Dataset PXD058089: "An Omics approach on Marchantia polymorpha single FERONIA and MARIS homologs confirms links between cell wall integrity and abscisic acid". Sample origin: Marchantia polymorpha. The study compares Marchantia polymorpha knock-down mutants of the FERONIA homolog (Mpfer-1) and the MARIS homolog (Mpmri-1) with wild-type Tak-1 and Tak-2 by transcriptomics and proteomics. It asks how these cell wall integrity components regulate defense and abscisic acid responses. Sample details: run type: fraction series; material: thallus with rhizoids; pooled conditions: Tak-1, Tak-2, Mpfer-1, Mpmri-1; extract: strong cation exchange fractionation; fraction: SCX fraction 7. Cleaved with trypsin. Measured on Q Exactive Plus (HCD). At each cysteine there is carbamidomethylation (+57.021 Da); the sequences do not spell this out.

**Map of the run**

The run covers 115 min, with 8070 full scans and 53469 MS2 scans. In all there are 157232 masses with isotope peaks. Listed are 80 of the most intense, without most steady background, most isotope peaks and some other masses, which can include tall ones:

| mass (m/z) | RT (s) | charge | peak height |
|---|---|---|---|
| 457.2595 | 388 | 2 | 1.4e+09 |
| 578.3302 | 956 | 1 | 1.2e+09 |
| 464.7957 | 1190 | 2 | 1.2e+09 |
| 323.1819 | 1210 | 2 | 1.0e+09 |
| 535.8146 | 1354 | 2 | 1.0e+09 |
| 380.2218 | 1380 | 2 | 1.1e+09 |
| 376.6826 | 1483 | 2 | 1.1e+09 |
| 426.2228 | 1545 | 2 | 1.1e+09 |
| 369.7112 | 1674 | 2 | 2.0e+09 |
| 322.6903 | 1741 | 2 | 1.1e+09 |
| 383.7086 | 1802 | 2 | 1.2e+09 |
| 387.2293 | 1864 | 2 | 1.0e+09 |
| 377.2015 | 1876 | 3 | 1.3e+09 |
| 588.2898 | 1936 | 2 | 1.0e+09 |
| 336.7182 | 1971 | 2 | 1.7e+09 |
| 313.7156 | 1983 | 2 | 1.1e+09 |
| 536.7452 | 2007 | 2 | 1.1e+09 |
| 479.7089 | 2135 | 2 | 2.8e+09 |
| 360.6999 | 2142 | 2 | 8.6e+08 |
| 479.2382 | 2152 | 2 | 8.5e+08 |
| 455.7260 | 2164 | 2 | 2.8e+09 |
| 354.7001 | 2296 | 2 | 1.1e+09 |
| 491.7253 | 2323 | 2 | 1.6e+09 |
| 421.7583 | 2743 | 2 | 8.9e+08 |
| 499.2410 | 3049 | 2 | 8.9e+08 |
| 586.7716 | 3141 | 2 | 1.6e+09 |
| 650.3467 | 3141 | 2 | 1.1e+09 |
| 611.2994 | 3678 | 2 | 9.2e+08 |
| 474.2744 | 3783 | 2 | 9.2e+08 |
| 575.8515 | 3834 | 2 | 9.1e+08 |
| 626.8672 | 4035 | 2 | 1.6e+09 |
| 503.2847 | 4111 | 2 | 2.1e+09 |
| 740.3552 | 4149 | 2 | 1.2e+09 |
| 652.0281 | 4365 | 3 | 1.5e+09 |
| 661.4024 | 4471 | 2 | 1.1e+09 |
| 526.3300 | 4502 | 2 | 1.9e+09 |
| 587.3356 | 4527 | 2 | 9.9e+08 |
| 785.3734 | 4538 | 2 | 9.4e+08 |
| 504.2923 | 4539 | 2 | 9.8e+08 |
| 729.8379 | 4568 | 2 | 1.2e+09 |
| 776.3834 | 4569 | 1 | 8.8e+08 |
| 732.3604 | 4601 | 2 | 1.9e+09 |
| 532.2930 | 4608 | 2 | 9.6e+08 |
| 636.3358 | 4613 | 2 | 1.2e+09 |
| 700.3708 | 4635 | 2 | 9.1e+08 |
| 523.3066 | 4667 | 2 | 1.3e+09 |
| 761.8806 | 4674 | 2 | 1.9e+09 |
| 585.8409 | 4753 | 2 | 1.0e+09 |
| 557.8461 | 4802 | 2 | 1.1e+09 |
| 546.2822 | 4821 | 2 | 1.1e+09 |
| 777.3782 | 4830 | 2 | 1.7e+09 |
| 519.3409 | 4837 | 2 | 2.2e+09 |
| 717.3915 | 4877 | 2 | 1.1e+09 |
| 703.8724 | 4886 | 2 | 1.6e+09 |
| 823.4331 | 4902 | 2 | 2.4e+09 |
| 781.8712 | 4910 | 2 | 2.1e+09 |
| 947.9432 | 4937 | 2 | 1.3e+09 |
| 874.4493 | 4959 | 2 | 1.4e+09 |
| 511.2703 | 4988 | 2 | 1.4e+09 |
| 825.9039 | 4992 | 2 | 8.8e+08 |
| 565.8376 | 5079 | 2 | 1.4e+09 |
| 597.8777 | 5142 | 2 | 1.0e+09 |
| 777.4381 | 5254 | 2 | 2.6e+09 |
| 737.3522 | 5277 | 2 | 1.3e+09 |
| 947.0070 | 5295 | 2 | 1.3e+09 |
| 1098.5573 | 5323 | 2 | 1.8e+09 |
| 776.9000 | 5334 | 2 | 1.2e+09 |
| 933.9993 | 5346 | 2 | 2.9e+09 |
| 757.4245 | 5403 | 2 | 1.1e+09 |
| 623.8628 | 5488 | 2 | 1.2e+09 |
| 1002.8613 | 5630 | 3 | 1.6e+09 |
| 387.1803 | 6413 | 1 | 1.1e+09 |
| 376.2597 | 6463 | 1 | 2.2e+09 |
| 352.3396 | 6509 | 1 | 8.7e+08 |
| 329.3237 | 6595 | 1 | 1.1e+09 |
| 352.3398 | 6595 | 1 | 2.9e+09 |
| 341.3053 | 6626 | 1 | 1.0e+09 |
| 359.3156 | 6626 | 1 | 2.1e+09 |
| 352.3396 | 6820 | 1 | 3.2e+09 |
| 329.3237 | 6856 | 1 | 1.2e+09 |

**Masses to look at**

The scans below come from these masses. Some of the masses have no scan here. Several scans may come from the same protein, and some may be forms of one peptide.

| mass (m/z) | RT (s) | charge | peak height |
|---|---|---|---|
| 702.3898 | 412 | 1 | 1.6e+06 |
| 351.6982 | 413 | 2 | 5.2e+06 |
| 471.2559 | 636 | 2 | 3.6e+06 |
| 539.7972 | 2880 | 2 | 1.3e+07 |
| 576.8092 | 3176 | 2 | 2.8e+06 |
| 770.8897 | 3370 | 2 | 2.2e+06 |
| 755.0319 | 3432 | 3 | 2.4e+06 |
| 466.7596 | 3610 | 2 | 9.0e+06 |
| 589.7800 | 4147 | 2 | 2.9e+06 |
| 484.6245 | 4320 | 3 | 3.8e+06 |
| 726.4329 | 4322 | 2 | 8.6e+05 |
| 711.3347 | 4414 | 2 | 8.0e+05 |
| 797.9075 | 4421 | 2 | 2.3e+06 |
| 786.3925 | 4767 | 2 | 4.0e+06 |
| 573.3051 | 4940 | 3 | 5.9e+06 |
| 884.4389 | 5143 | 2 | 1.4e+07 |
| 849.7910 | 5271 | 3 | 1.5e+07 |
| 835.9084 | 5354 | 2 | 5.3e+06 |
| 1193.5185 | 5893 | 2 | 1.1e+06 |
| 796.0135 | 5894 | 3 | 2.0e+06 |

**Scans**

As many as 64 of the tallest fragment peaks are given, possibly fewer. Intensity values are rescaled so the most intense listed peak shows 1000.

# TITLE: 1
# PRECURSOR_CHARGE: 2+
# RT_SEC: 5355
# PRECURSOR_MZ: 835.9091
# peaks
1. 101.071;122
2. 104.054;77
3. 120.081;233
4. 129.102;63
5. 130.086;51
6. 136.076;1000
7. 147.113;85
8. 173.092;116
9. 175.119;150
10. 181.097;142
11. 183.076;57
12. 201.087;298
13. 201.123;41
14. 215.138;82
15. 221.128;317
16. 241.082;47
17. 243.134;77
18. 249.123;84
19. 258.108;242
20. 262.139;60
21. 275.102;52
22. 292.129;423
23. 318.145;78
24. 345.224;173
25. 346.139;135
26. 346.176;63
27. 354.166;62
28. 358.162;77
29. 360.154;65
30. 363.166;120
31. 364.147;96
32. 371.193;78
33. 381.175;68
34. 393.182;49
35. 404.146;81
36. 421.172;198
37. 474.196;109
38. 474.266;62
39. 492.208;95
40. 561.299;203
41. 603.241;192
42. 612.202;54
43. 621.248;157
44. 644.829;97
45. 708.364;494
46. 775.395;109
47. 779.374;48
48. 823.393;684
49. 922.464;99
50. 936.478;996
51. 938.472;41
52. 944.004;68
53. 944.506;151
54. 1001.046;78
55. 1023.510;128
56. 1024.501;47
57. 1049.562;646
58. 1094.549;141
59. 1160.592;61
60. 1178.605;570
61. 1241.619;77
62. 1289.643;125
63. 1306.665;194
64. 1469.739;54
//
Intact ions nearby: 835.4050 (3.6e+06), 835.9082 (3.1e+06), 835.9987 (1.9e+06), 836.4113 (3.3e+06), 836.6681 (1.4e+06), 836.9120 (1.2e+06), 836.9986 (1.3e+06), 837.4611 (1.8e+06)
Annotation: 136.076 = Y immonium; 936.478 = y8; 823.393 = y7; 1049.562 = y9; 1178.605 = y10; 708.364 = y6; 292.129 = internal-YQ; 201.087 = b2; 258.108 = internal-QE; 120.081 = F immonium; 561.299 = y5; 421.172 = internal-YQE; 1306.665 = y11; 603.241 = b5-H2O; 345.224 = y3; 621.248 = b5; 175.119 = y1; 346.139 = b3-H2O; 1289.643 = y11-NH3; 101.071 = Q immonium; 363.166 = internal-AYQ; 173.092 = a2; 474.196 = b4-H2O; 644.829 = y11-H2O++; 364.147 = b3; 492.208 = b4; 215.138 = internal-EI-CO; 371.193 = internal-QEI; 243.134 = internal-EI; 474.266 = y4; 1160.592 = y10-H2O; 183.076 = b2-H2O; 1469.739 = y12
What it could be: {"EAYQEILDFSEGLR isolated at M+1": "99%"}
Protein: AMP-dependent synthetase/ligase domain-containing protein (Mp_4g19160, A0AAF6BBH7)

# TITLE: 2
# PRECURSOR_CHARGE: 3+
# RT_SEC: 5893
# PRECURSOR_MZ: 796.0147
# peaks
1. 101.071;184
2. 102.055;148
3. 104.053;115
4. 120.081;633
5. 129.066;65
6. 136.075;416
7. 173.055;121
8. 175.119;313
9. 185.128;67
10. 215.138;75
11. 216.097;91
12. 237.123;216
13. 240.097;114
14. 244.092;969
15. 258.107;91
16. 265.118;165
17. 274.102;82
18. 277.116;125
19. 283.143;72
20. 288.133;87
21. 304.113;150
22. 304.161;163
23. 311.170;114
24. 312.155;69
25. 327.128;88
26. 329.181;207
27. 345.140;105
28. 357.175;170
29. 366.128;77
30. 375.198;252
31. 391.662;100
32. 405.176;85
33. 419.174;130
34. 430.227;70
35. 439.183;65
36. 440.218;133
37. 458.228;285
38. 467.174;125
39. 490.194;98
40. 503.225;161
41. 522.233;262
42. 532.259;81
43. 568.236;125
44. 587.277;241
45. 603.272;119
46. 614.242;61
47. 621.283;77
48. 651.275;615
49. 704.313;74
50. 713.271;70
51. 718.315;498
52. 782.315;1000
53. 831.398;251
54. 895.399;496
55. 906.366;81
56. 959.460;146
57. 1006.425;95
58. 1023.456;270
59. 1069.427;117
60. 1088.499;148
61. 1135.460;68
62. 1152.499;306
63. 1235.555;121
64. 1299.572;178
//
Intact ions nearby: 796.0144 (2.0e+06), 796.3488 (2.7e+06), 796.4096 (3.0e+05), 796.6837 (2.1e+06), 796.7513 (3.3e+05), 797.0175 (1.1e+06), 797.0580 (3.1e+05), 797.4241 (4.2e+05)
Annotation: 782.315 = y6; 244.092 = b3; 120.081 = F immonium; 651.275 = y5; 718.315 = y6-CH4SO; 895.399 = y7; 136.075 = Y immonium; 175.119 = y1; 1152.499 = y9; 458.228 = b5; 1023.456 = y8; 522.233 = y4; 375.198 = y3; 831.398 = y7-CH4SO; 587.277 = y5-CH4SO; 237.123 = internal-TY-CO; 329.181 = a4; 101.071 = Q immonium; 1299.572 = y10; 357.175 = b4; 265.118 = internal-TY; 304.161 = y2; 503.225 = y8-H2O++; 304.113 = internal-TSD; 102.055 = E immonium; 1088.499 = y9-CH4SO; 959.460 = y8-CH4SO; 440.218 = b5-H2O; 568.236 = y9-NH3++; 467.174 = internal-YTSD; 277.116 = internal-FE; 173.055 = b2; 603.272 = b6-H2O; 104.053 = M immonium; 240.097 = internal-EQ-H2O; 391.662 = y6++; 1006.425 = y8-NH3; 216.097 = a3; 258.107 = internal-EQ; 405.176 = internal-FEQ; 366.128 = internal-SDY; 621.283 = b6; 215.138 = internal-LT; 430.227 = a5; 185.128 = internal-AL
What it could be: {"GDALTYTSDYFEQLMEM[Oxidation]AER": "99%"}
Protein: glutamate--tRNA ligase (AXG93_3217s1490, A0A176VXX8)

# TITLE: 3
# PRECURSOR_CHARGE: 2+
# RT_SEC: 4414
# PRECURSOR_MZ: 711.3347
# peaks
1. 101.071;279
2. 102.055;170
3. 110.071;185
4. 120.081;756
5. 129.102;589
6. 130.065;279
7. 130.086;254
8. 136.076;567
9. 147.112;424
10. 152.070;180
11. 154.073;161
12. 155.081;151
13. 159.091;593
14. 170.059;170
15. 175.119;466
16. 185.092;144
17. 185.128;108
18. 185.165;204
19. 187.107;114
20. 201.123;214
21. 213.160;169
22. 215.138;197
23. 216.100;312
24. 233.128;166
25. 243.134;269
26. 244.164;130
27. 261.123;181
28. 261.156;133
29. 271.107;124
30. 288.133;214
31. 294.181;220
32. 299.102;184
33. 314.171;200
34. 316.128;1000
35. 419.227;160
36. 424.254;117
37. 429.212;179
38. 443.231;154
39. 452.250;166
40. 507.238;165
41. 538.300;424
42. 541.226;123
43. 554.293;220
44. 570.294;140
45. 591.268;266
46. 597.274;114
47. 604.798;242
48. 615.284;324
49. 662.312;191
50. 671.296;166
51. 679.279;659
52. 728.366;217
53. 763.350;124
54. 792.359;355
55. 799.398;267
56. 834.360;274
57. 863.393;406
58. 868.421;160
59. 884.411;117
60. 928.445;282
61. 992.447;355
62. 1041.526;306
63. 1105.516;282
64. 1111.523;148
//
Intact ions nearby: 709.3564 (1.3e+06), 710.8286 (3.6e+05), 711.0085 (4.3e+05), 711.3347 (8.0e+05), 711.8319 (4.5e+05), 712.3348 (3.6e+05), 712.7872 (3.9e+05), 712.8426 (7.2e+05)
Annotation: 316.128 = b2; 679.279 = y6; 159.091 = W immonium; 175.119 = y1; 863.393 = y8; 792.359 = y7; 992.447 = y9; 615.284 = y6-CH4SO; 1041.526 = y10-CH4SO; 928.445 = y9-CH4SO; 1105.516 = y10; 799.398 = b7; 728.366 = y7-CH4SO; 288.133 = a2; 314.171 = internal-IEA; 429.212 = b3; 102.055 = E immonium; 507.238 = y4
What it could be: {"WEIEAIGDANM[Oxidation]R isolated at M+1": "99%"}
Protein: glutamate--tRNA ligase (AXG93_3217s1490, A0A176VXX8)

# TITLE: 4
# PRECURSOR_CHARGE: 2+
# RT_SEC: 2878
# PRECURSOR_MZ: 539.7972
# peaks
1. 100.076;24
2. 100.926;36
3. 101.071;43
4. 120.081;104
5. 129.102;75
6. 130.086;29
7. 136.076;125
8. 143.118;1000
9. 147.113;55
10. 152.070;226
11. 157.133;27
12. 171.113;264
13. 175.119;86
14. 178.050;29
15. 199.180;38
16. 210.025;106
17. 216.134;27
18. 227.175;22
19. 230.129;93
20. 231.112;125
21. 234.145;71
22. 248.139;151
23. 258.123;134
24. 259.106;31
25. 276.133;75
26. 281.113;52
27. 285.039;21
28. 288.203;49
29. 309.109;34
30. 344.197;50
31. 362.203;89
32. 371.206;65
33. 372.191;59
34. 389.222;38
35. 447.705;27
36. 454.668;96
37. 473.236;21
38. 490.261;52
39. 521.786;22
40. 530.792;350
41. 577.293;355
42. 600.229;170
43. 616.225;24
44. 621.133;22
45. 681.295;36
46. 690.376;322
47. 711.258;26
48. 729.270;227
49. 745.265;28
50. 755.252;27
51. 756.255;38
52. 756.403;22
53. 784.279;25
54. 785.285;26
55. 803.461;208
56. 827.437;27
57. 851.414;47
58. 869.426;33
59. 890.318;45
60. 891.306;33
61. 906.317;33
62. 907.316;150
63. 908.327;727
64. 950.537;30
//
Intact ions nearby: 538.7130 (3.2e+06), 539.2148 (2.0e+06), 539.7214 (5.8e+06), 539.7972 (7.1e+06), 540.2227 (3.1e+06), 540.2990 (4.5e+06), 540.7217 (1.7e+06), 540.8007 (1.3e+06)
Annotation: 577.293 = y6; 530.792 = parent-H2O++; 690.376 = y7; 803.461 = y8; 248.139 = a2; 258.123 = b2-H2O; 120.081 = F immonium; 362.203 = y4; 276.133 = b2; 129.102 = y1-H2O; 234.145 = y2; 371.206 = b3-H2O; 372.191 = b3-NH3; 147.113 = y1; 490.261 = y5; 101.071 = a1; 389.222 = b3; 259.106 = b2-NH3; 950.537 = y9; 130.086 = y1-NH3; 827.437 = b8-H2O; 216.134 = y2-H2O; 756.403 = b7-H2O; 473.236 = y5-NH3
What it could be: {"QFILSQGASK": "99%"}
Protein: glutamate--tRNA ligase (AXG93_3217s1490, A0A176VXX8)

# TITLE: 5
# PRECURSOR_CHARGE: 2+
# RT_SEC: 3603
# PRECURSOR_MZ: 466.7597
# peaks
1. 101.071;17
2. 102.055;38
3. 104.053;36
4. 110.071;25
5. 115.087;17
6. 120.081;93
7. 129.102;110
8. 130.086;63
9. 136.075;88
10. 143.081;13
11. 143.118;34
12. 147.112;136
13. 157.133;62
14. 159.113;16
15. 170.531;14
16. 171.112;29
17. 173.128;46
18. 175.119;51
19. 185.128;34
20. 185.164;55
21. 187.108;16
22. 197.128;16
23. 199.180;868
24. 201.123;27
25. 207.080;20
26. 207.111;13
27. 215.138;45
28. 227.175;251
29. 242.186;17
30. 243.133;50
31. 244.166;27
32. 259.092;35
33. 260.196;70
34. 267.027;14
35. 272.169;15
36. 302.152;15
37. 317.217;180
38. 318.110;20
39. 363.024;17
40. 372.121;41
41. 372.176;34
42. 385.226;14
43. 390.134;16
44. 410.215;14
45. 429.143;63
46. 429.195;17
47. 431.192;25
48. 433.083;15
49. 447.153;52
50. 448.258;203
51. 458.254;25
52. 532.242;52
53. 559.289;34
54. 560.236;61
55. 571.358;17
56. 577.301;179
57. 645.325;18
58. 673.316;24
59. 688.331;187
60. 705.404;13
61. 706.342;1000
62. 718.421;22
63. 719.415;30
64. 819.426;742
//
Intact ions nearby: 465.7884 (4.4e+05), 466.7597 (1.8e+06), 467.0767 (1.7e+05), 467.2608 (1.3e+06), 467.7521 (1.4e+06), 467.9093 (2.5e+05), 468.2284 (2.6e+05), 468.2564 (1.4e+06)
Annotation: 706.342 = y6; 199.180 = a2; 819.426 = y7; 227.175 = b2; 448.258 = y4; 688.331 = y6-H2O; 317.217 = y3; 577.301 = y5; 147.112 = y1; 129.102 = y1-H2O; 260.196 = y2; 130.086 = y1-NH3; 447.153 = internal-EEMG; 243.133 = internal-LE; 215.138 = internal-LE-CO; 372.121 = internal-EEM-H2O; 102.055 = E immonium; 104.053 = M immonium; 259.092 = internal-EE; 143.118 = internal-GL-CO; 559.289 = y5-H2O; 372.176 = internal-LEE; 171.112 = internal-GL; 431.192 = internal-EMGL; 673.316 = b6; 318.110 = internal-EMG; 645.325 = a6; 242.186 = y2-H2O; 390.134 = internal-EEM; 302.152 = internal-MGL; 410.215 = y7++
What it could be: {"ILEEMGLK": "99%"}
Protein: glutamate--tRNA ligase (AXG93_3217s1490, A0A176VXX8)

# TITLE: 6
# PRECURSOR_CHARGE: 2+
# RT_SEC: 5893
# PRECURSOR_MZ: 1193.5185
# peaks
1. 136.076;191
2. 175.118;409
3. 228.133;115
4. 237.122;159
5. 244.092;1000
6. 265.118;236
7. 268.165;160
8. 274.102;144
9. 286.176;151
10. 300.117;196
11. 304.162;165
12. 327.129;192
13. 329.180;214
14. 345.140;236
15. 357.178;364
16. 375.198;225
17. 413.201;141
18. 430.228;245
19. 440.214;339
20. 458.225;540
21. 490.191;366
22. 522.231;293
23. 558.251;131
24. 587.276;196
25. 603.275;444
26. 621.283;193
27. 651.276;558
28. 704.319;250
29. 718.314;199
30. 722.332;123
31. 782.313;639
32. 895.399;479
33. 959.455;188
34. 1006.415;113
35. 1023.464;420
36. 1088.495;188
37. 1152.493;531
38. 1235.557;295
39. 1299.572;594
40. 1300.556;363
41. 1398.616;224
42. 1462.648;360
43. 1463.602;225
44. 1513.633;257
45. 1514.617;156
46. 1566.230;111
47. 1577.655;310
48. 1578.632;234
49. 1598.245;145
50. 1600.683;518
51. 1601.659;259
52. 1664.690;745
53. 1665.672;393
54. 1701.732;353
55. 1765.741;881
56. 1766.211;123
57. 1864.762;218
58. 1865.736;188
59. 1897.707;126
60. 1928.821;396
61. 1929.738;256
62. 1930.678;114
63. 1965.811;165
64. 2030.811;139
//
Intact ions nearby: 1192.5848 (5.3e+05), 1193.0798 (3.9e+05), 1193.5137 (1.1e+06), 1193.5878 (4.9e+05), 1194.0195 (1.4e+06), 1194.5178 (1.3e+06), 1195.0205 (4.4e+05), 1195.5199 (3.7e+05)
Same neutral mass as scan 2, at another charge and at about the same time. Shared peaks include scan 2's y3, y4, y5, y6, y7, y8, y9 and y10.
Annotation: 244.092 = b3; 1765.741 = y14; 1664.690 = y13; 782.313 = y6; 1299.572 = y10; 651.276 = y5; 458.225 = b5; 1152.493 = y9; 1600.683 = y13-CH4SO; 895.399 = y7; 603.275 = b6-H2O; 1023.464 = y8; 175.118 = y1; 1928.821 = y15; 357.178 = b4; 1462.648 = y11; 1701.732 = y14-CH4SO; 440.214 = b5-H2O; 1577.655 = y12; 522.231 = y4; 704.319 = b7-H2O; 430.228 = a5; 265.118 = internal-TY; 375.198 = y3; 1864.762 = b16; 329.180 = a4; 718.314 = y6-CH4SO; 587.276 = y5-CH4SO; 621.283 = b6; 136.076 = Y immonium; 959.455 = y8-CH4SO; 1088.495 = y9-CH4SO; 304.162 = y2; 268.165 = internal-ALT-H2O; 237.122 = internal-TY-CO; 286.176 = internal-ALT; 722.332 = b7; 1006.415 = y8-NH3
What it could be: {"GDALTYTSDYFEQLMEM[Oxidation]AER": "99%"}
Protein: glutamate--tRNA ligase (AXG93_3217s1490, A0A176VXX8)

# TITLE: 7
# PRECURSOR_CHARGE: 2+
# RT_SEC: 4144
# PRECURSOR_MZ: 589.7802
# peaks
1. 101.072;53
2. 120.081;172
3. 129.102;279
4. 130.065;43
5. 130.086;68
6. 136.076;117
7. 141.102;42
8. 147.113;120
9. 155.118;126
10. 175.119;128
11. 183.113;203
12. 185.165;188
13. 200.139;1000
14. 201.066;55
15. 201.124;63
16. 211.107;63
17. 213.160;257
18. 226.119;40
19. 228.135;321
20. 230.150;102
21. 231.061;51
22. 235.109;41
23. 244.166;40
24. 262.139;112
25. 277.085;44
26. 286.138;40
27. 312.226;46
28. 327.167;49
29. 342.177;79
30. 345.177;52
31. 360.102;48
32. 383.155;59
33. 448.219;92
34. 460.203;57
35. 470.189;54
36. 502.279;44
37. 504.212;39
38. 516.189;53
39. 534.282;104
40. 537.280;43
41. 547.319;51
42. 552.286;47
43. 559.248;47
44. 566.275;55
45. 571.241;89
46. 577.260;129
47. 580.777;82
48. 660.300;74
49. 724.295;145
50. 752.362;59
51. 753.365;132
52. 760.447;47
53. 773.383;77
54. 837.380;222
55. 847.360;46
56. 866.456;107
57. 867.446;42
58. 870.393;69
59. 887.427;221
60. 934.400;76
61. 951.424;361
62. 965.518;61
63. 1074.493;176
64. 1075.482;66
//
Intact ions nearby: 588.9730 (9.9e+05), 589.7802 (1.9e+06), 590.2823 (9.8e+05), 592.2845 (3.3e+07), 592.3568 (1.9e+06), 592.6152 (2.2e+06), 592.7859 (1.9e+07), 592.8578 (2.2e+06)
Annotation: 200.139 = a2; 951.424 = y7; 228.135 = b2; 129.102 = y1-H2O; 837.380 = y6; 887.427 = y7-CH4SO; 724.295 = y5; 577.260 = y4; 147.113 = y1; 262.139 = y2; 448.219 = y3; 580.777 = parent-H2O++; 342.177 = b3; 773.383 = y6-CH4SO; 934.400 = y7-NH3; 660.300 = y5-CH4SO; 130.086 = y1-NH3; 211.107 = b2-NH3; 559.248 = y4-H2O; 277.085 = internal-M[Oxidation]E; 504.212 = internal-NLM[Oxidation]E
What it could be: {"NLNLM[Oxidation]EWDK": "99%"}
Protein: glutamate--tRNA ligase (AXG93_3217s1490, A0A176VXX8)

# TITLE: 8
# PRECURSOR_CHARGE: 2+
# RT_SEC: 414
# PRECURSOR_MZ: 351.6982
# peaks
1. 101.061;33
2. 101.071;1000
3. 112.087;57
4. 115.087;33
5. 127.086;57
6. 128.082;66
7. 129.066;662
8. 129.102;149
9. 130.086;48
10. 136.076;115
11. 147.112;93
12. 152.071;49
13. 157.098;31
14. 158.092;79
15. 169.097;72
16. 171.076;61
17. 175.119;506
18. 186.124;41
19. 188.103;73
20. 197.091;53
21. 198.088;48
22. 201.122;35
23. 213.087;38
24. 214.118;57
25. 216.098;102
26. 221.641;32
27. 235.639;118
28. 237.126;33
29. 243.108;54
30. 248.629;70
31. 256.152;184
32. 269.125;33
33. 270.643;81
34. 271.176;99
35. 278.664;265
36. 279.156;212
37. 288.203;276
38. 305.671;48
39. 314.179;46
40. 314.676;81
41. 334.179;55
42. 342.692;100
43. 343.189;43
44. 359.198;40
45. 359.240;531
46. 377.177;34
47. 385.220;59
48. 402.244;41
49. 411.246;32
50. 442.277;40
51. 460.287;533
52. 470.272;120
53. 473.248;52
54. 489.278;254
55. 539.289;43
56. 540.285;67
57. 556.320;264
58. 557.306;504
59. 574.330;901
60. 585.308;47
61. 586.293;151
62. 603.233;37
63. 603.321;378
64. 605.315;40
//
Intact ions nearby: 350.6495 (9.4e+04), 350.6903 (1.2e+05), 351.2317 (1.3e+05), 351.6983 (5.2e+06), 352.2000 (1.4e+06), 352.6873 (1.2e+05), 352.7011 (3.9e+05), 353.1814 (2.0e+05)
Annotation: 101.071 = a2; 574.330 = y5; 129.066 = b2; 460.287 = y4; 359.240 = y3; 175.119 = y1; 557.306 = y5-NH3; 288.203 = y2; 278.664 = y5-H2O++; 556.320 = y5-H2O; 279.156 = y5-NH3++; 216.098 = internal-NT; 342.692 = parent-H2O++; 271.176 = y2-NH3; 314.676 = y6-NH3++; 158.092 = y1-NH3; 188.103 = internal-NT-CO; 112.087 = R-NH3 immonium; 243.108 = b3; 198.088 = internal-NT-H2O; 314.179 = y6-H2O++; 442.277 = y4-H2O; 221.641 = y4-H2O++
What it could be: {"GANTALR": "99%"}
Protein: glutamate--tRNA ligase (AXG93_3217s1490, A0A176VXX8)

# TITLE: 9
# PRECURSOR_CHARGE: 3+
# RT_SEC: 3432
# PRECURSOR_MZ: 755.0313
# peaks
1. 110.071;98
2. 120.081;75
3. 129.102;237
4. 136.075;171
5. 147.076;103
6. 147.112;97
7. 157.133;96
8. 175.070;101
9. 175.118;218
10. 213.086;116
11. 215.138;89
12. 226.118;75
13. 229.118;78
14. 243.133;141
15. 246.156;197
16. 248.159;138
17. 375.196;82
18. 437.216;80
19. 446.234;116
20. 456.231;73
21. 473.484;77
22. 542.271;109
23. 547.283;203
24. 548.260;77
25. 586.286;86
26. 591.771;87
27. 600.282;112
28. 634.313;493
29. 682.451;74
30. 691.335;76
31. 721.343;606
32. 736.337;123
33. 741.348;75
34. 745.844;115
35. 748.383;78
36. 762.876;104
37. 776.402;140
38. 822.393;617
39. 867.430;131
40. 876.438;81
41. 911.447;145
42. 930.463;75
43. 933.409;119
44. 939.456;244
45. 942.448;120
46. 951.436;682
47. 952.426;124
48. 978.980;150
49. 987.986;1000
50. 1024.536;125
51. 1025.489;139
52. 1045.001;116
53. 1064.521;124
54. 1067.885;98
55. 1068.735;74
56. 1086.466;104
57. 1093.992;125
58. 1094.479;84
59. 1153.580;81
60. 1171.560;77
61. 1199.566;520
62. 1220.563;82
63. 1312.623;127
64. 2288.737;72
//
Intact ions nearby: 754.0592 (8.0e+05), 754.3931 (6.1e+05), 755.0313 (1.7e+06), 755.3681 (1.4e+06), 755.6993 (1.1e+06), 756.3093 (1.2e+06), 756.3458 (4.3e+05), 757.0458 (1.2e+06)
Annotation: 987.986 = y19++; 951.436 = y9; 822.393 = y8; 721.343 = y7; 1199.566 = b12; 634.313 = y6; 939.456 = y18++; 175.118 = y1; 547.283 = y5; 246.156 = y2; 978.980 = y19-H2O++; 243.133 = internal-IE; 867.430 = y16++; 1064.521 = y10; 933.409 = y9-H2O; 1045.001 = b21++; 446.234 = y4; 600.282 = b12++; 762.876 = b15-H2O++; 1086.466 = b11; 147.076 = a2; 175.070 = b2; 215.138 = internal-IE-CO; 591.771 = b12-NH3++; 375.196 = y3; 1171.560 = a12; 930.463 = y18-H2O++
What it could be: {"SSNPGSLRDDGLIETSSTAEAR": "99%"}
Protein: Peroxin/Ferlin domain-containing protein (Mp_3g08780, A0AAF6AYT3)

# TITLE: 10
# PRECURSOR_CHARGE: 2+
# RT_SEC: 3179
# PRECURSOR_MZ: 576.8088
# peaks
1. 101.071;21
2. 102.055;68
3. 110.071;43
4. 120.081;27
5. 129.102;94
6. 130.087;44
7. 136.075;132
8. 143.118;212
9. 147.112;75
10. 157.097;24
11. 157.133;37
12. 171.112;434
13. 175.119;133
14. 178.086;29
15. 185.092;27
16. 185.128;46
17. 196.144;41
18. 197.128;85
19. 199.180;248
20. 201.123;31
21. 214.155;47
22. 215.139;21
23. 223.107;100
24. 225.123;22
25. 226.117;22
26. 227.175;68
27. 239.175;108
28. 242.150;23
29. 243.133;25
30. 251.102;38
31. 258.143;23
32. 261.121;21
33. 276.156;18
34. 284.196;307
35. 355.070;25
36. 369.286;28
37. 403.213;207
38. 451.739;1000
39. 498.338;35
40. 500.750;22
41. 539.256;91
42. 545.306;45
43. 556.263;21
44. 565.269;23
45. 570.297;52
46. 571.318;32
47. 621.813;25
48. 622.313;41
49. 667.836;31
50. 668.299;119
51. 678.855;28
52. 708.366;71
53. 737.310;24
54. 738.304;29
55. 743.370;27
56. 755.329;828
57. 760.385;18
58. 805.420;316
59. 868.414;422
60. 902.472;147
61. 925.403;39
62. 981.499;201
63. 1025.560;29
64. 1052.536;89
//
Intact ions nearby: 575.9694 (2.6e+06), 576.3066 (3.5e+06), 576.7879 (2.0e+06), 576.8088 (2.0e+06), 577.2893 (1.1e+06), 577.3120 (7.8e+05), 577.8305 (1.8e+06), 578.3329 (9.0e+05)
Annotation: 755.329 = y6; 171.112 = b2; 868.414 = y7; 284.196 = b3; 199.180 = internal-LI-CO; 143.118 = a2; 981.499 = y8; 175.119 = y1; 136.075 = Y immonium; 668.299 = y5; 223.107 = internal-SY-CO; 539.256 = y4; 1052.536 = y9; 102.055 = E immonium; 227.175 = internal-LI; 185.128 = internal-AL; 251.102 = internal-SY; 157.133 = internal-AL-CO; 201.123 = internal-IS; 738.304 = y6-NH3
What it could be: {"VALISENSYR isolated at M+1": "99%"}
Protein: AMP-dependent synthetase/ligase domain-containing protein (Mp_4g19160, A0AAF6BBH7)

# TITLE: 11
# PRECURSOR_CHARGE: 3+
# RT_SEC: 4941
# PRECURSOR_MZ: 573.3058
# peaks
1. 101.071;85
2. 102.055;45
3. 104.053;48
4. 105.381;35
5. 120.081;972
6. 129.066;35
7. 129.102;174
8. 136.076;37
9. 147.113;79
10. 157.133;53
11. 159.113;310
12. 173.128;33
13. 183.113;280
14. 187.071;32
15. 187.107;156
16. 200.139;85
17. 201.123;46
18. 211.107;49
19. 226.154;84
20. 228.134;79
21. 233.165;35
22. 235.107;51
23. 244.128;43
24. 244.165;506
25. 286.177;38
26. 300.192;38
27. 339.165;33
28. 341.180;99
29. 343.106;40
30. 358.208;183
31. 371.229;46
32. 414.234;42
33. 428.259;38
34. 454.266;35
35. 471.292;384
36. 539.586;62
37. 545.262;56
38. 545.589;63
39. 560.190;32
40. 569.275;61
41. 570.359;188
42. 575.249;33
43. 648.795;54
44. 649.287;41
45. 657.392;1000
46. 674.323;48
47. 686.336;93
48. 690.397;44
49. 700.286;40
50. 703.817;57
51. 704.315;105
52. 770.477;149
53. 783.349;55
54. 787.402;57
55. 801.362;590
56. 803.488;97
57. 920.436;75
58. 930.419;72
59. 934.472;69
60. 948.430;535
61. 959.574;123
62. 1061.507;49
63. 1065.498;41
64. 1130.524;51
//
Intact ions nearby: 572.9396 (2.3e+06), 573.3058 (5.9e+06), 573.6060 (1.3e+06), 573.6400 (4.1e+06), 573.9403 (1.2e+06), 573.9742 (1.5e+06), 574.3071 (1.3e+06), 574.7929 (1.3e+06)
Annotation: 657.392 = y6; 120.081 = F immonium; 801.362 = b7; 948.430 = b8; 244.165 = y2; 471.292 = y4; 159.113 = internal-SV-CO; 183.113 = internal-LS-H2O; 570.359 = y5; 358.208 = y3; 129.102 = y1-H2O; 187.107 = internal-SV; 770.477 = y7; 341.180 = y3-NH3; 686.336 = b6; 200.139 = internal-LN-CO; 226.154 = y2-H2O; 228.134 = internal-LN; 147.113 = y1; 920.436 = a8; 930.419 = b8-H2O; 783.349 = b7-H2O; 1061.507 = b9; 371.229 = b3; 201.123 = internal-LS; 102.055 = E immonium; 414.234 = internal-SVLN; 300.192 = internal-LSV; 454.266 = y4-NH3; 173.128 = internal-LS-CO; 187.071 = internal-EG
What it could be: {"KLEEGEDFLSVLNPK": "99%"}
Protein: glutamate--tRNA ligase (AXG93_3217s1490, A0A176VXX8)

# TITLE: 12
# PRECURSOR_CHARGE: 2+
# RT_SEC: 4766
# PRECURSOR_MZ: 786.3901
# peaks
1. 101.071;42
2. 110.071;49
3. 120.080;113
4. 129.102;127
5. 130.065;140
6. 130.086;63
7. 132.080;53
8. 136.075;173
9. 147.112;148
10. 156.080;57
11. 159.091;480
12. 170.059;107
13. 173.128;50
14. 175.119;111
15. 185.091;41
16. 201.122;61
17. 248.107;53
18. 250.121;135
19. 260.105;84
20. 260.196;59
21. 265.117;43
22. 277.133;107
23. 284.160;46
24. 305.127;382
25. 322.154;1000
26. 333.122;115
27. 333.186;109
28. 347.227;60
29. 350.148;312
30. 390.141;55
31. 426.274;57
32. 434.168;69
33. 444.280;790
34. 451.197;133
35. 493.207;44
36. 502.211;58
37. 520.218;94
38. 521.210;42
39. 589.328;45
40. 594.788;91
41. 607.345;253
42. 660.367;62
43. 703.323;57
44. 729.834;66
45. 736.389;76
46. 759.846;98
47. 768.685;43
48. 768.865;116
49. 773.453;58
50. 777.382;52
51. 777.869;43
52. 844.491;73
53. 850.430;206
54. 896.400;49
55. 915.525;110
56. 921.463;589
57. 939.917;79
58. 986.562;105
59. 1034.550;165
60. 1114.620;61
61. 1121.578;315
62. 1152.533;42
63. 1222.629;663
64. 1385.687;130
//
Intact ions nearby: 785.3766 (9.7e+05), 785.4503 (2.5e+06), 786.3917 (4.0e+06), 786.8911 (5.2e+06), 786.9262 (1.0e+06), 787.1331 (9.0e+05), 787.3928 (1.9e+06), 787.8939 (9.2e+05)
Annotation: 322.154 = a2; 444.280 = y4; 1222.629 = y11; 921.463 = y8; 159.091 = W immonium; 1121.578 = y10; 350.148 = b2; 607.345 = y5; 850.430 = y7; 136.075 = Y immonium; 1034.550 = y9; 147.112 = y1; 451.197 = b3; 1385.687 = y12; 129.102 = y1-H2O; 520.218 = b4-H2O; 736.389 = y6; 130.086 = y1-NH3; 201.122 = internal-SI; 347.227 = y3; 260.196 = y2; 426.274 = y4-H2O; 777.382 = parent-H2O++; 173.128 = internal-SI-CO; 589.328 = y5-H2O; 265.117 = internal-YT; 777.869 = parent-NH3++; 185.091 = internal-PS
What it could be: {"WYTSIANEYPSLK": "99%"}
Protein: glutamate--tRNA ligase (AXG93_3217s1490, A0A176VXX8)

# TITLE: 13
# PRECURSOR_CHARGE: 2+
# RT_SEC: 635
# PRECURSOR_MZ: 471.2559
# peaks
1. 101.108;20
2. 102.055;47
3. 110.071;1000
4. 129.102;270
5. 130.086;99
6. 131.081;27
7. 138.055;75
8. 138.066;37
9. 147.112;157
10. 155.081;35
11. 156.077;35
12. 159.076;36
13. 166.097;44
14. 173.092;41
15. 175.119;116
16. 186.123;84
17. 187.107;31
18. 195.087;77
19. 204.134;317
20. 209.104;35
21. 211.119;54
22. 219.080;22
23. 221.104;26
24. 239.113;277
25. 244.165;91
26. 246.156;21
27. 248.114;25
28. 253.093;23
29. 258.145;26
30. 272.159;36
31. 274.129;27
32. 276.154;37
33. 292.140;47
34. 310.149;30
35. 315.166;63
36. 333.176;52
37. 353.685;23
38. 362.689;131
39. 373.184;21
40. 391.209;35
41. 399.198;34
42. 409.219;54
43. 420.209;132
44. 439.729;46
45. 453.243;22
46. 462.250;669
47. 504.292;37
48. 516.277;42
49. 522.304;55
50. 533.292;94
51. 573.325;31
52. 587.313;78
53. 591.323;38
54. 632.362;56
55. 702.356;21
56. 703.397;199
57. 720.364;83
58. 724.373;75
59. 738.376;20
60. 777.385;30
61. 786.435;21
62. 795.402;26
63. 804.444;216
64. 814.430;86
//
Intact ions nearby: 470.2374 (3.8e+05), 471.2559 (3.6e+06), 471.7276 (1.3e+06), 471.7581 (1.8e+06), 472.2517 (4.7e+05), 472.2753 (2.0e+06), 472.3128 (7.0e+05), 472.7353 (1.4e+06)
Annotation: 110.071 = H immonium; 462.250 = parent-H2O++; 204.134 = y2; 239.113 = b2; 129.102 = y1-H2O; 804.444 = y8; 703.397 = y7; 147.112 = y1; 420.209 = y4; 130.086 = y1-NH3; 533.292 = y5; 186.123 = y2-H2O; 720.364 = b7-H2O; 315.166 = y3-H2O; 632.362 = y6; 522.304 = b5; 211.119 = a2; 409.219 = b4; 333.176 = y3; 292.140 = b3-H2O; 102.055 = E immonium; 173.092 = internal-TA; 591.323 = b6-H2O; 504.292 = b5-H2O; 272.159 = internal-TAV; 155.081 = internal-TA-H2O; 391.209 = b4-H2O; 187.107 = y2-NH3; 310.149 = b3; 777.385 = b8-H2O; 258.145 = y5-H2O++; 795.402 = b8; 221.104 = b2-H2O; 786.435 = y8-H2O; 738.376 = b7; 101.108 = K immonium
What it could be: {"HTAVLSEGK": "99%"}
Protein: glutamate--tRNA ligase (AXG93_3217s1490, A0A176VXX8)

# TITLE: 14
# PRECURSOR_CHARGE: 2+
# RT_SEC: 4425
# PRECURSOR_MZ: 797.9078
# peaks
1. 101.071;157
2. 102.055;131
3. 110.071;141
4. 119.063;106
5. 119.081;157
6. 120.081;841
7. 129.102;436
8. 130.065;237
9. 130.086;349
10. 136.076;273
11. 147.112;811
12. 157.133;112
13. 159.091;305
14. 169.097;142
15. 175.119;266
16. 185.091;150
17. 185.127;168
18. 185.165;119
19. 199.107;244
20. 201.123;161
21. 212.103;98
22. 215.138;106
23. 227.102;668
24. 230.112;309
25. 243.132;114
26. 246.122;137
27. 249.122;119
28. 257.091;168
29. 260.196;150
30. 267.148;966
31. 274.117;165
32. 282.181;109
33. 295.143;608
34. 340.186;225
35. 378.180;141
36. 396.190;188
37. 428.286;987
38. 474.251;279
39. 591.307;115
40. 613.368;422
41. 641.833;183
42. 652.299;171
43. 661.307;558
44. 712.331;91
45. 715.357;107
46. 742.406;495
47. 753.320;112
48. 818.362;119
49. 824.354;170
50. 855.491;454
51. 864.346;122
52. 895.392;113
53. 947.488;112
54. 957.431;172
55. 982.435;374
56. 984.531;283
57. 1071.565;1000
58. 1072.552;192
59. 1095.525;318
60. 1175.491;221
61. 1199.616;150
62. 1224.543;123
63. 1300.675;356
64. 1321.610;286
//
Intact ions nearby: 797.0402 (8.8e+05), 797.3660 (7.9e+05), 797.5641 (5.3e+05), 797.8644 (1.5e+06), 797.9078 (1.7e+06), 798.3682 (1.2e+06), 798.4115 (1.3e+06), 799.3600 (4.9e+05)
Annotation: 1071.565 = y10; 428.286 = y4; 267.148 = a2; 120.081 = F immonium; 147.112 = y1; 295.143 = b2; 742.406 = y7; 855.491 = y8; 129.102 = y1-H2O; 613.368 = y6; 1300.675 = y12; 130.086 = y1-NH3; 230.112 = internal-TQ; 984.531 = y9; 396.190 = b3; 641.833 = y12-H2O++; 185.127 = internal-AL; 101.071 = Q immonium; 260.196 = y2; 1199.616 = y11; 169.097 = internal-PA; 378.180 = b3-H2O; 102.055 = E immonium; 249.122 = internal-FT; 591.307 = y11-H2O++; 243.132 = internal-EI; 157.133 = internal-AL-CO; 282.181 = internal-PAL; 215.138 = internal-EI-CO; 212.103 = internal-TQ-H2O
What it could be: {"FFTQSEIEGQPALK": "99%"}
Protein: Peroxin/Ferlin domain-containing protein (Mp_3g08780, A0AAF6AYT3)

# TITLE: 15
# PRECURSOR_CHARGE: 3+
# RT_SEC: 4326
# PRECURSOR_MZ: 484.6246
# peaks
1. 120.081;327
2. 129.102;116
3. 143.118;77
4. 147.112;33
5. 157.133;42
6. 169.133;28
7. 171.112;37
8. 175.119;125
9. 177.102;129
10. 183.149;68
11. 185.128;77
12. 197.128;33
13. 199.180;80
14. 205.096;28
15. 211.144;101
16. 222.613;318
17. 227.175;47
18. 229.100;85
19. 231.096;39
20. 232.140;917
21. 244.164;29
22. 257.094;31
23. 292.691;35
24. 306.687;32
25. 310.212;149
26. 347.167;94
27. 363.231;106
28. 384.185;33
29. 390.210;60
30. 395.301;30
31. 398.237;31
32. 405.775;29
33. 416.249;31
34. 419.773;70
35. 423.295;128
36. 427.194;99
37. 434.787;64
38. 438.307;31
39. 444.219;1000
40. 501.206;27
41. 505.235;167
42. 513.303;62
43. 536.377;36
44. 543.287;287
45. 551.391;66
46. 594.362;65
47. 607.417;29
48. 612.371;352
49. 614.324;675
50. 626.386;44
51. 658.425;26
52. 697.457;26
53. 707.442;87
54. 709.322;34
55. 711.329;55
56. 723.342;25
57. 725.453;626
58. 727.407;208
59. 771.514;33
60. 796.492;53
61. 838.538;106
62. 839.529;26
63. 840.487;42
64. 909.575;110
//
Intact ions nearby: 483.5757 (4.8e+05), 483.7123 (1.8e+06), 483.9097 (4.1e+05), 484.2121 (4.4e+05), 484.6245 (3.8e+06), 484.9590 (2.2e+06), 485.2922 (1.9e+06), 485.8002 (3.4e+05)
Annotation: 444.219 = y4; 232.140 = y2; 614.324 = y6; 725.453 = b7; 612.371 = b6; 222.613 = y4++; 543.287 = y5; 727.407 = y7; 310.212 = internal-PIV; 423.295 = internal-PIVL; 175.119 = y1; 909.575 = b9; 363.231 = b7++; 838.538 = b8; 211.144 = internal-PI; 427.194 = y4-NH3; 347.167 = y3; 707.442 = b7-H2O; 199.180 = internal-LI-CO; 185.128 = internal-IA; 143.118 = internal-AV-CO; 419.773 = b8++; 183.149 = internal-PI-CO; 594.362 = b6-H2O; 513.303 = b5; 227.175 = internal-LI; 840.487 = y8; 157.133 = internal-IA-CO; 171.112 = internal-AV; 536.377 = internal-PIVLI; 197.128 = internal-VP; 306.687 = b6++; 438.307 = internal-KPIV; 607.417 = internal-PIVLIA; 169.133 = internal-VP-CO; 697.457 = a7
What it could be: {"SSKPIVLIAVPDGR": "99%"}
Protein: glutamate--tRNA ligase (AXG93_3217s1490, A0A176VXX8)

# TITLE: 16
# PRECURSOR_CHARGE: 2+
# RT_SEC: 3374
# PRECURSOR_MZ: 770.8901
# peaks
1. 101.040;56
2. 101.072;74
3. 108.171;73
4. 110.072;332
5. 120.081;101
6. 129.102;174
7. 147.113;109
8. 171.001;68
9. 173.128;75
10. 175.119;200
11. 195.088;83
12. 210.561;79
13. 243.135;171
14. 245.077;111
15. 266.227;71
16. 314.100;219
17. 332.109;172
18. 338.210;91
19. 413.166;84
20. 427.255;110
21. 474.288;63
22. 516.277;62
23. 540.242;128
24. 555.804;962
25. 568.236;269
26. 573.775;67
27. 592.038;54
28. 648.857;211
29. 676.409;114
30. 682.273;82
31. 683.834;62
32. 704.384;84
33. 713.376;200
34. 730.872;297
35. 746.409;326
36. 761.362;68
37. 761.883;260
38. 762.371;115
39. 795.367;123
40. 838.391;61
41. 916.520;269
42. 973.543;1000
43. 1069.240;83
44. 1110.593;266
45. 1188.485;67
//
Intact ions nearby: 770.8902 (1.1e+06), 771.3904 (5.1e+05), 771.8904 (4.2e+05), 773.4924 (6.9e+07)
Annotation: 973.543 = y11; 555.804 = y12++; 110.072 = H immonium; 746.409 = y8; 916.520 = y10; 568.236 = b5; 1110.593 = y12; 761.883 = parent-H2O++; 314.100 = b3-H2O; 648.857 = y14++; 713.376 = y15++; 175.119 = y1; 332.109 = b3; 540.242 = a5; 795.367 = b8; 762.371 = parent-NH3++; 245.077 = b2; 413.166 = b4-H2O; 195.088 = internal-HG; 682.273 = b7; 683.834 = b15++
What it could be: {"DESVHGGIGSLSGAVR": "99%"}
Protein: RRM domain-containing protein (MARPO_0031s0102, A0A2R6X7Q3)

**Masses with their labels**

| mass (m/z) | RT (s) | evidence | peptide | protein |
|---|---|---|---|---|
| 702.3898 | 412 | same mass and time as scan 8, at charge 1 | GANTALR | glutamate--tRNA ligase (A0A176VXX8) |
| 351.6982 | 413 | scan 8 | GANTALR | glutamate--tRNA ligase (A0A176VXX8) |
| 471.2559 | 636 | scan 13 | HTAVLSEGK | glutamate--tRNA ligase (A0A176VXX8) |
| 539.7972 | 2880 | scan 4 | QFILSQGASK | glutamate--tRNA ligase (A0A176VXX8) |
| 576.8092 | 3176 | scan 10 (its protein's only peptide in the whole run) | VALISENSYR isolated at M+1 | AMP-dependent synthetase/ligase domain-containing protein (A0AAF6BBH7) (rests on one peptide) |
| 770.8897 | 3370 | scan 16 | DESVHGGIGSLSGAVR | RRM domain-containing protein (A0A2R6X7Q3) |
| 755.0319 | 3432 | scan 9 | SSNPGSLRDDGLIETSSTAEAR | Peroxin/Ferlin domain-containing protein (A0AAF6AYT3) |
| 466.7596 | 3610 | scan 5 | ILEEMGLK | glutamate--tRNA ligase (A0A176VXX8) |
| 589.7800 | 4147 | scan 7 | NLNLM[Oxidation]EWDK | glutamate--tRNA ligase (A0A176VXX8) |
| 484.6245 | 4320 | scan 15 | SSKPIVLIAVPDGR | glutamate--tRNA ligase (A0A176VXX8) |
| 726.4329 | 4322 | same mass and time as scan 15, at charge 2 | SSKPIVLIAVPDGR | glutamate--tRNA ligase (A0A176VXX8) |
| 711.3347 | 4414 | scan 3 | WEIEAIGDANM[Oxidation]R isolated at M+1 | glutamate--tRNA ligase (A0A176VXX8) |
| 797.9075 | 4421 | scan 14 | FFTQSEIEGQPALK | Peroxin/Ferlin domain-containing protein (A0AAF6AYT3) |
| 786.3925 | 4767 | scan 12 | WYTSIANEYPSLK | glutamate--tRNA ligase (A0A176VXX8) |
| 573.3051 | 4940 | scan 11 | KLEEGEDFLSVLNPK | glutamate--tRNA ligase (A0A176VXX8) |
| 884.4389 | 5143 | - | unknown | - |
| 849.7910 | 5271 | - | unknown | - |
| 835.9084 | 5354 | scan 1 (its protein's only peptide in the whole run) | EAYQEILDFSEGLR isolated at M+1 | AMP-dependent synthetase/ligase domain-containing protein (A0AAF6BBH7) (rests on one peptide) |
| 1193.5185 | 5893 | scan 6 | GDALTYTSDYFEQLMEM[Oxidation]AER | glutamate--tRNA ligase (A0A176VXX8) |
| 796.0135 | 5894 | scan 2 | GDALTYTSDYFEQLMEM[Oxidation]AER | glutamate--tRNA ligase (A0A176VXX8) |

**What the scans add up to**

- Scans 1 and 10: 2 peptides of AMP-dependent synthetase/ligase domain-containing protein (Mp_4g19160, A0AAF6BBH7). These scans cover residues 141-154 and 164-173 of its 758 residues.
- Scans 2, 3, 4, 5, 6, 7, 8, 11, 12, 13 and 15: 10 peptides of glutamate--tRNA ligase (AXG93_3217s1490, A0A176VXX8). These scans cover residues 51-57, 150-162, 279-298, 425-432, 489-507, 523-531, 650-664, 667-678 and 703-716 of its 727 residues.
- Scans 9 and 14: 2 peptides of Peroxin/Ferlin domain-containing protein (Mp_3g08780, A0AAF6AYT3). These scans cover residues 1433-1446 and 4224-4245 of its 4447 residues.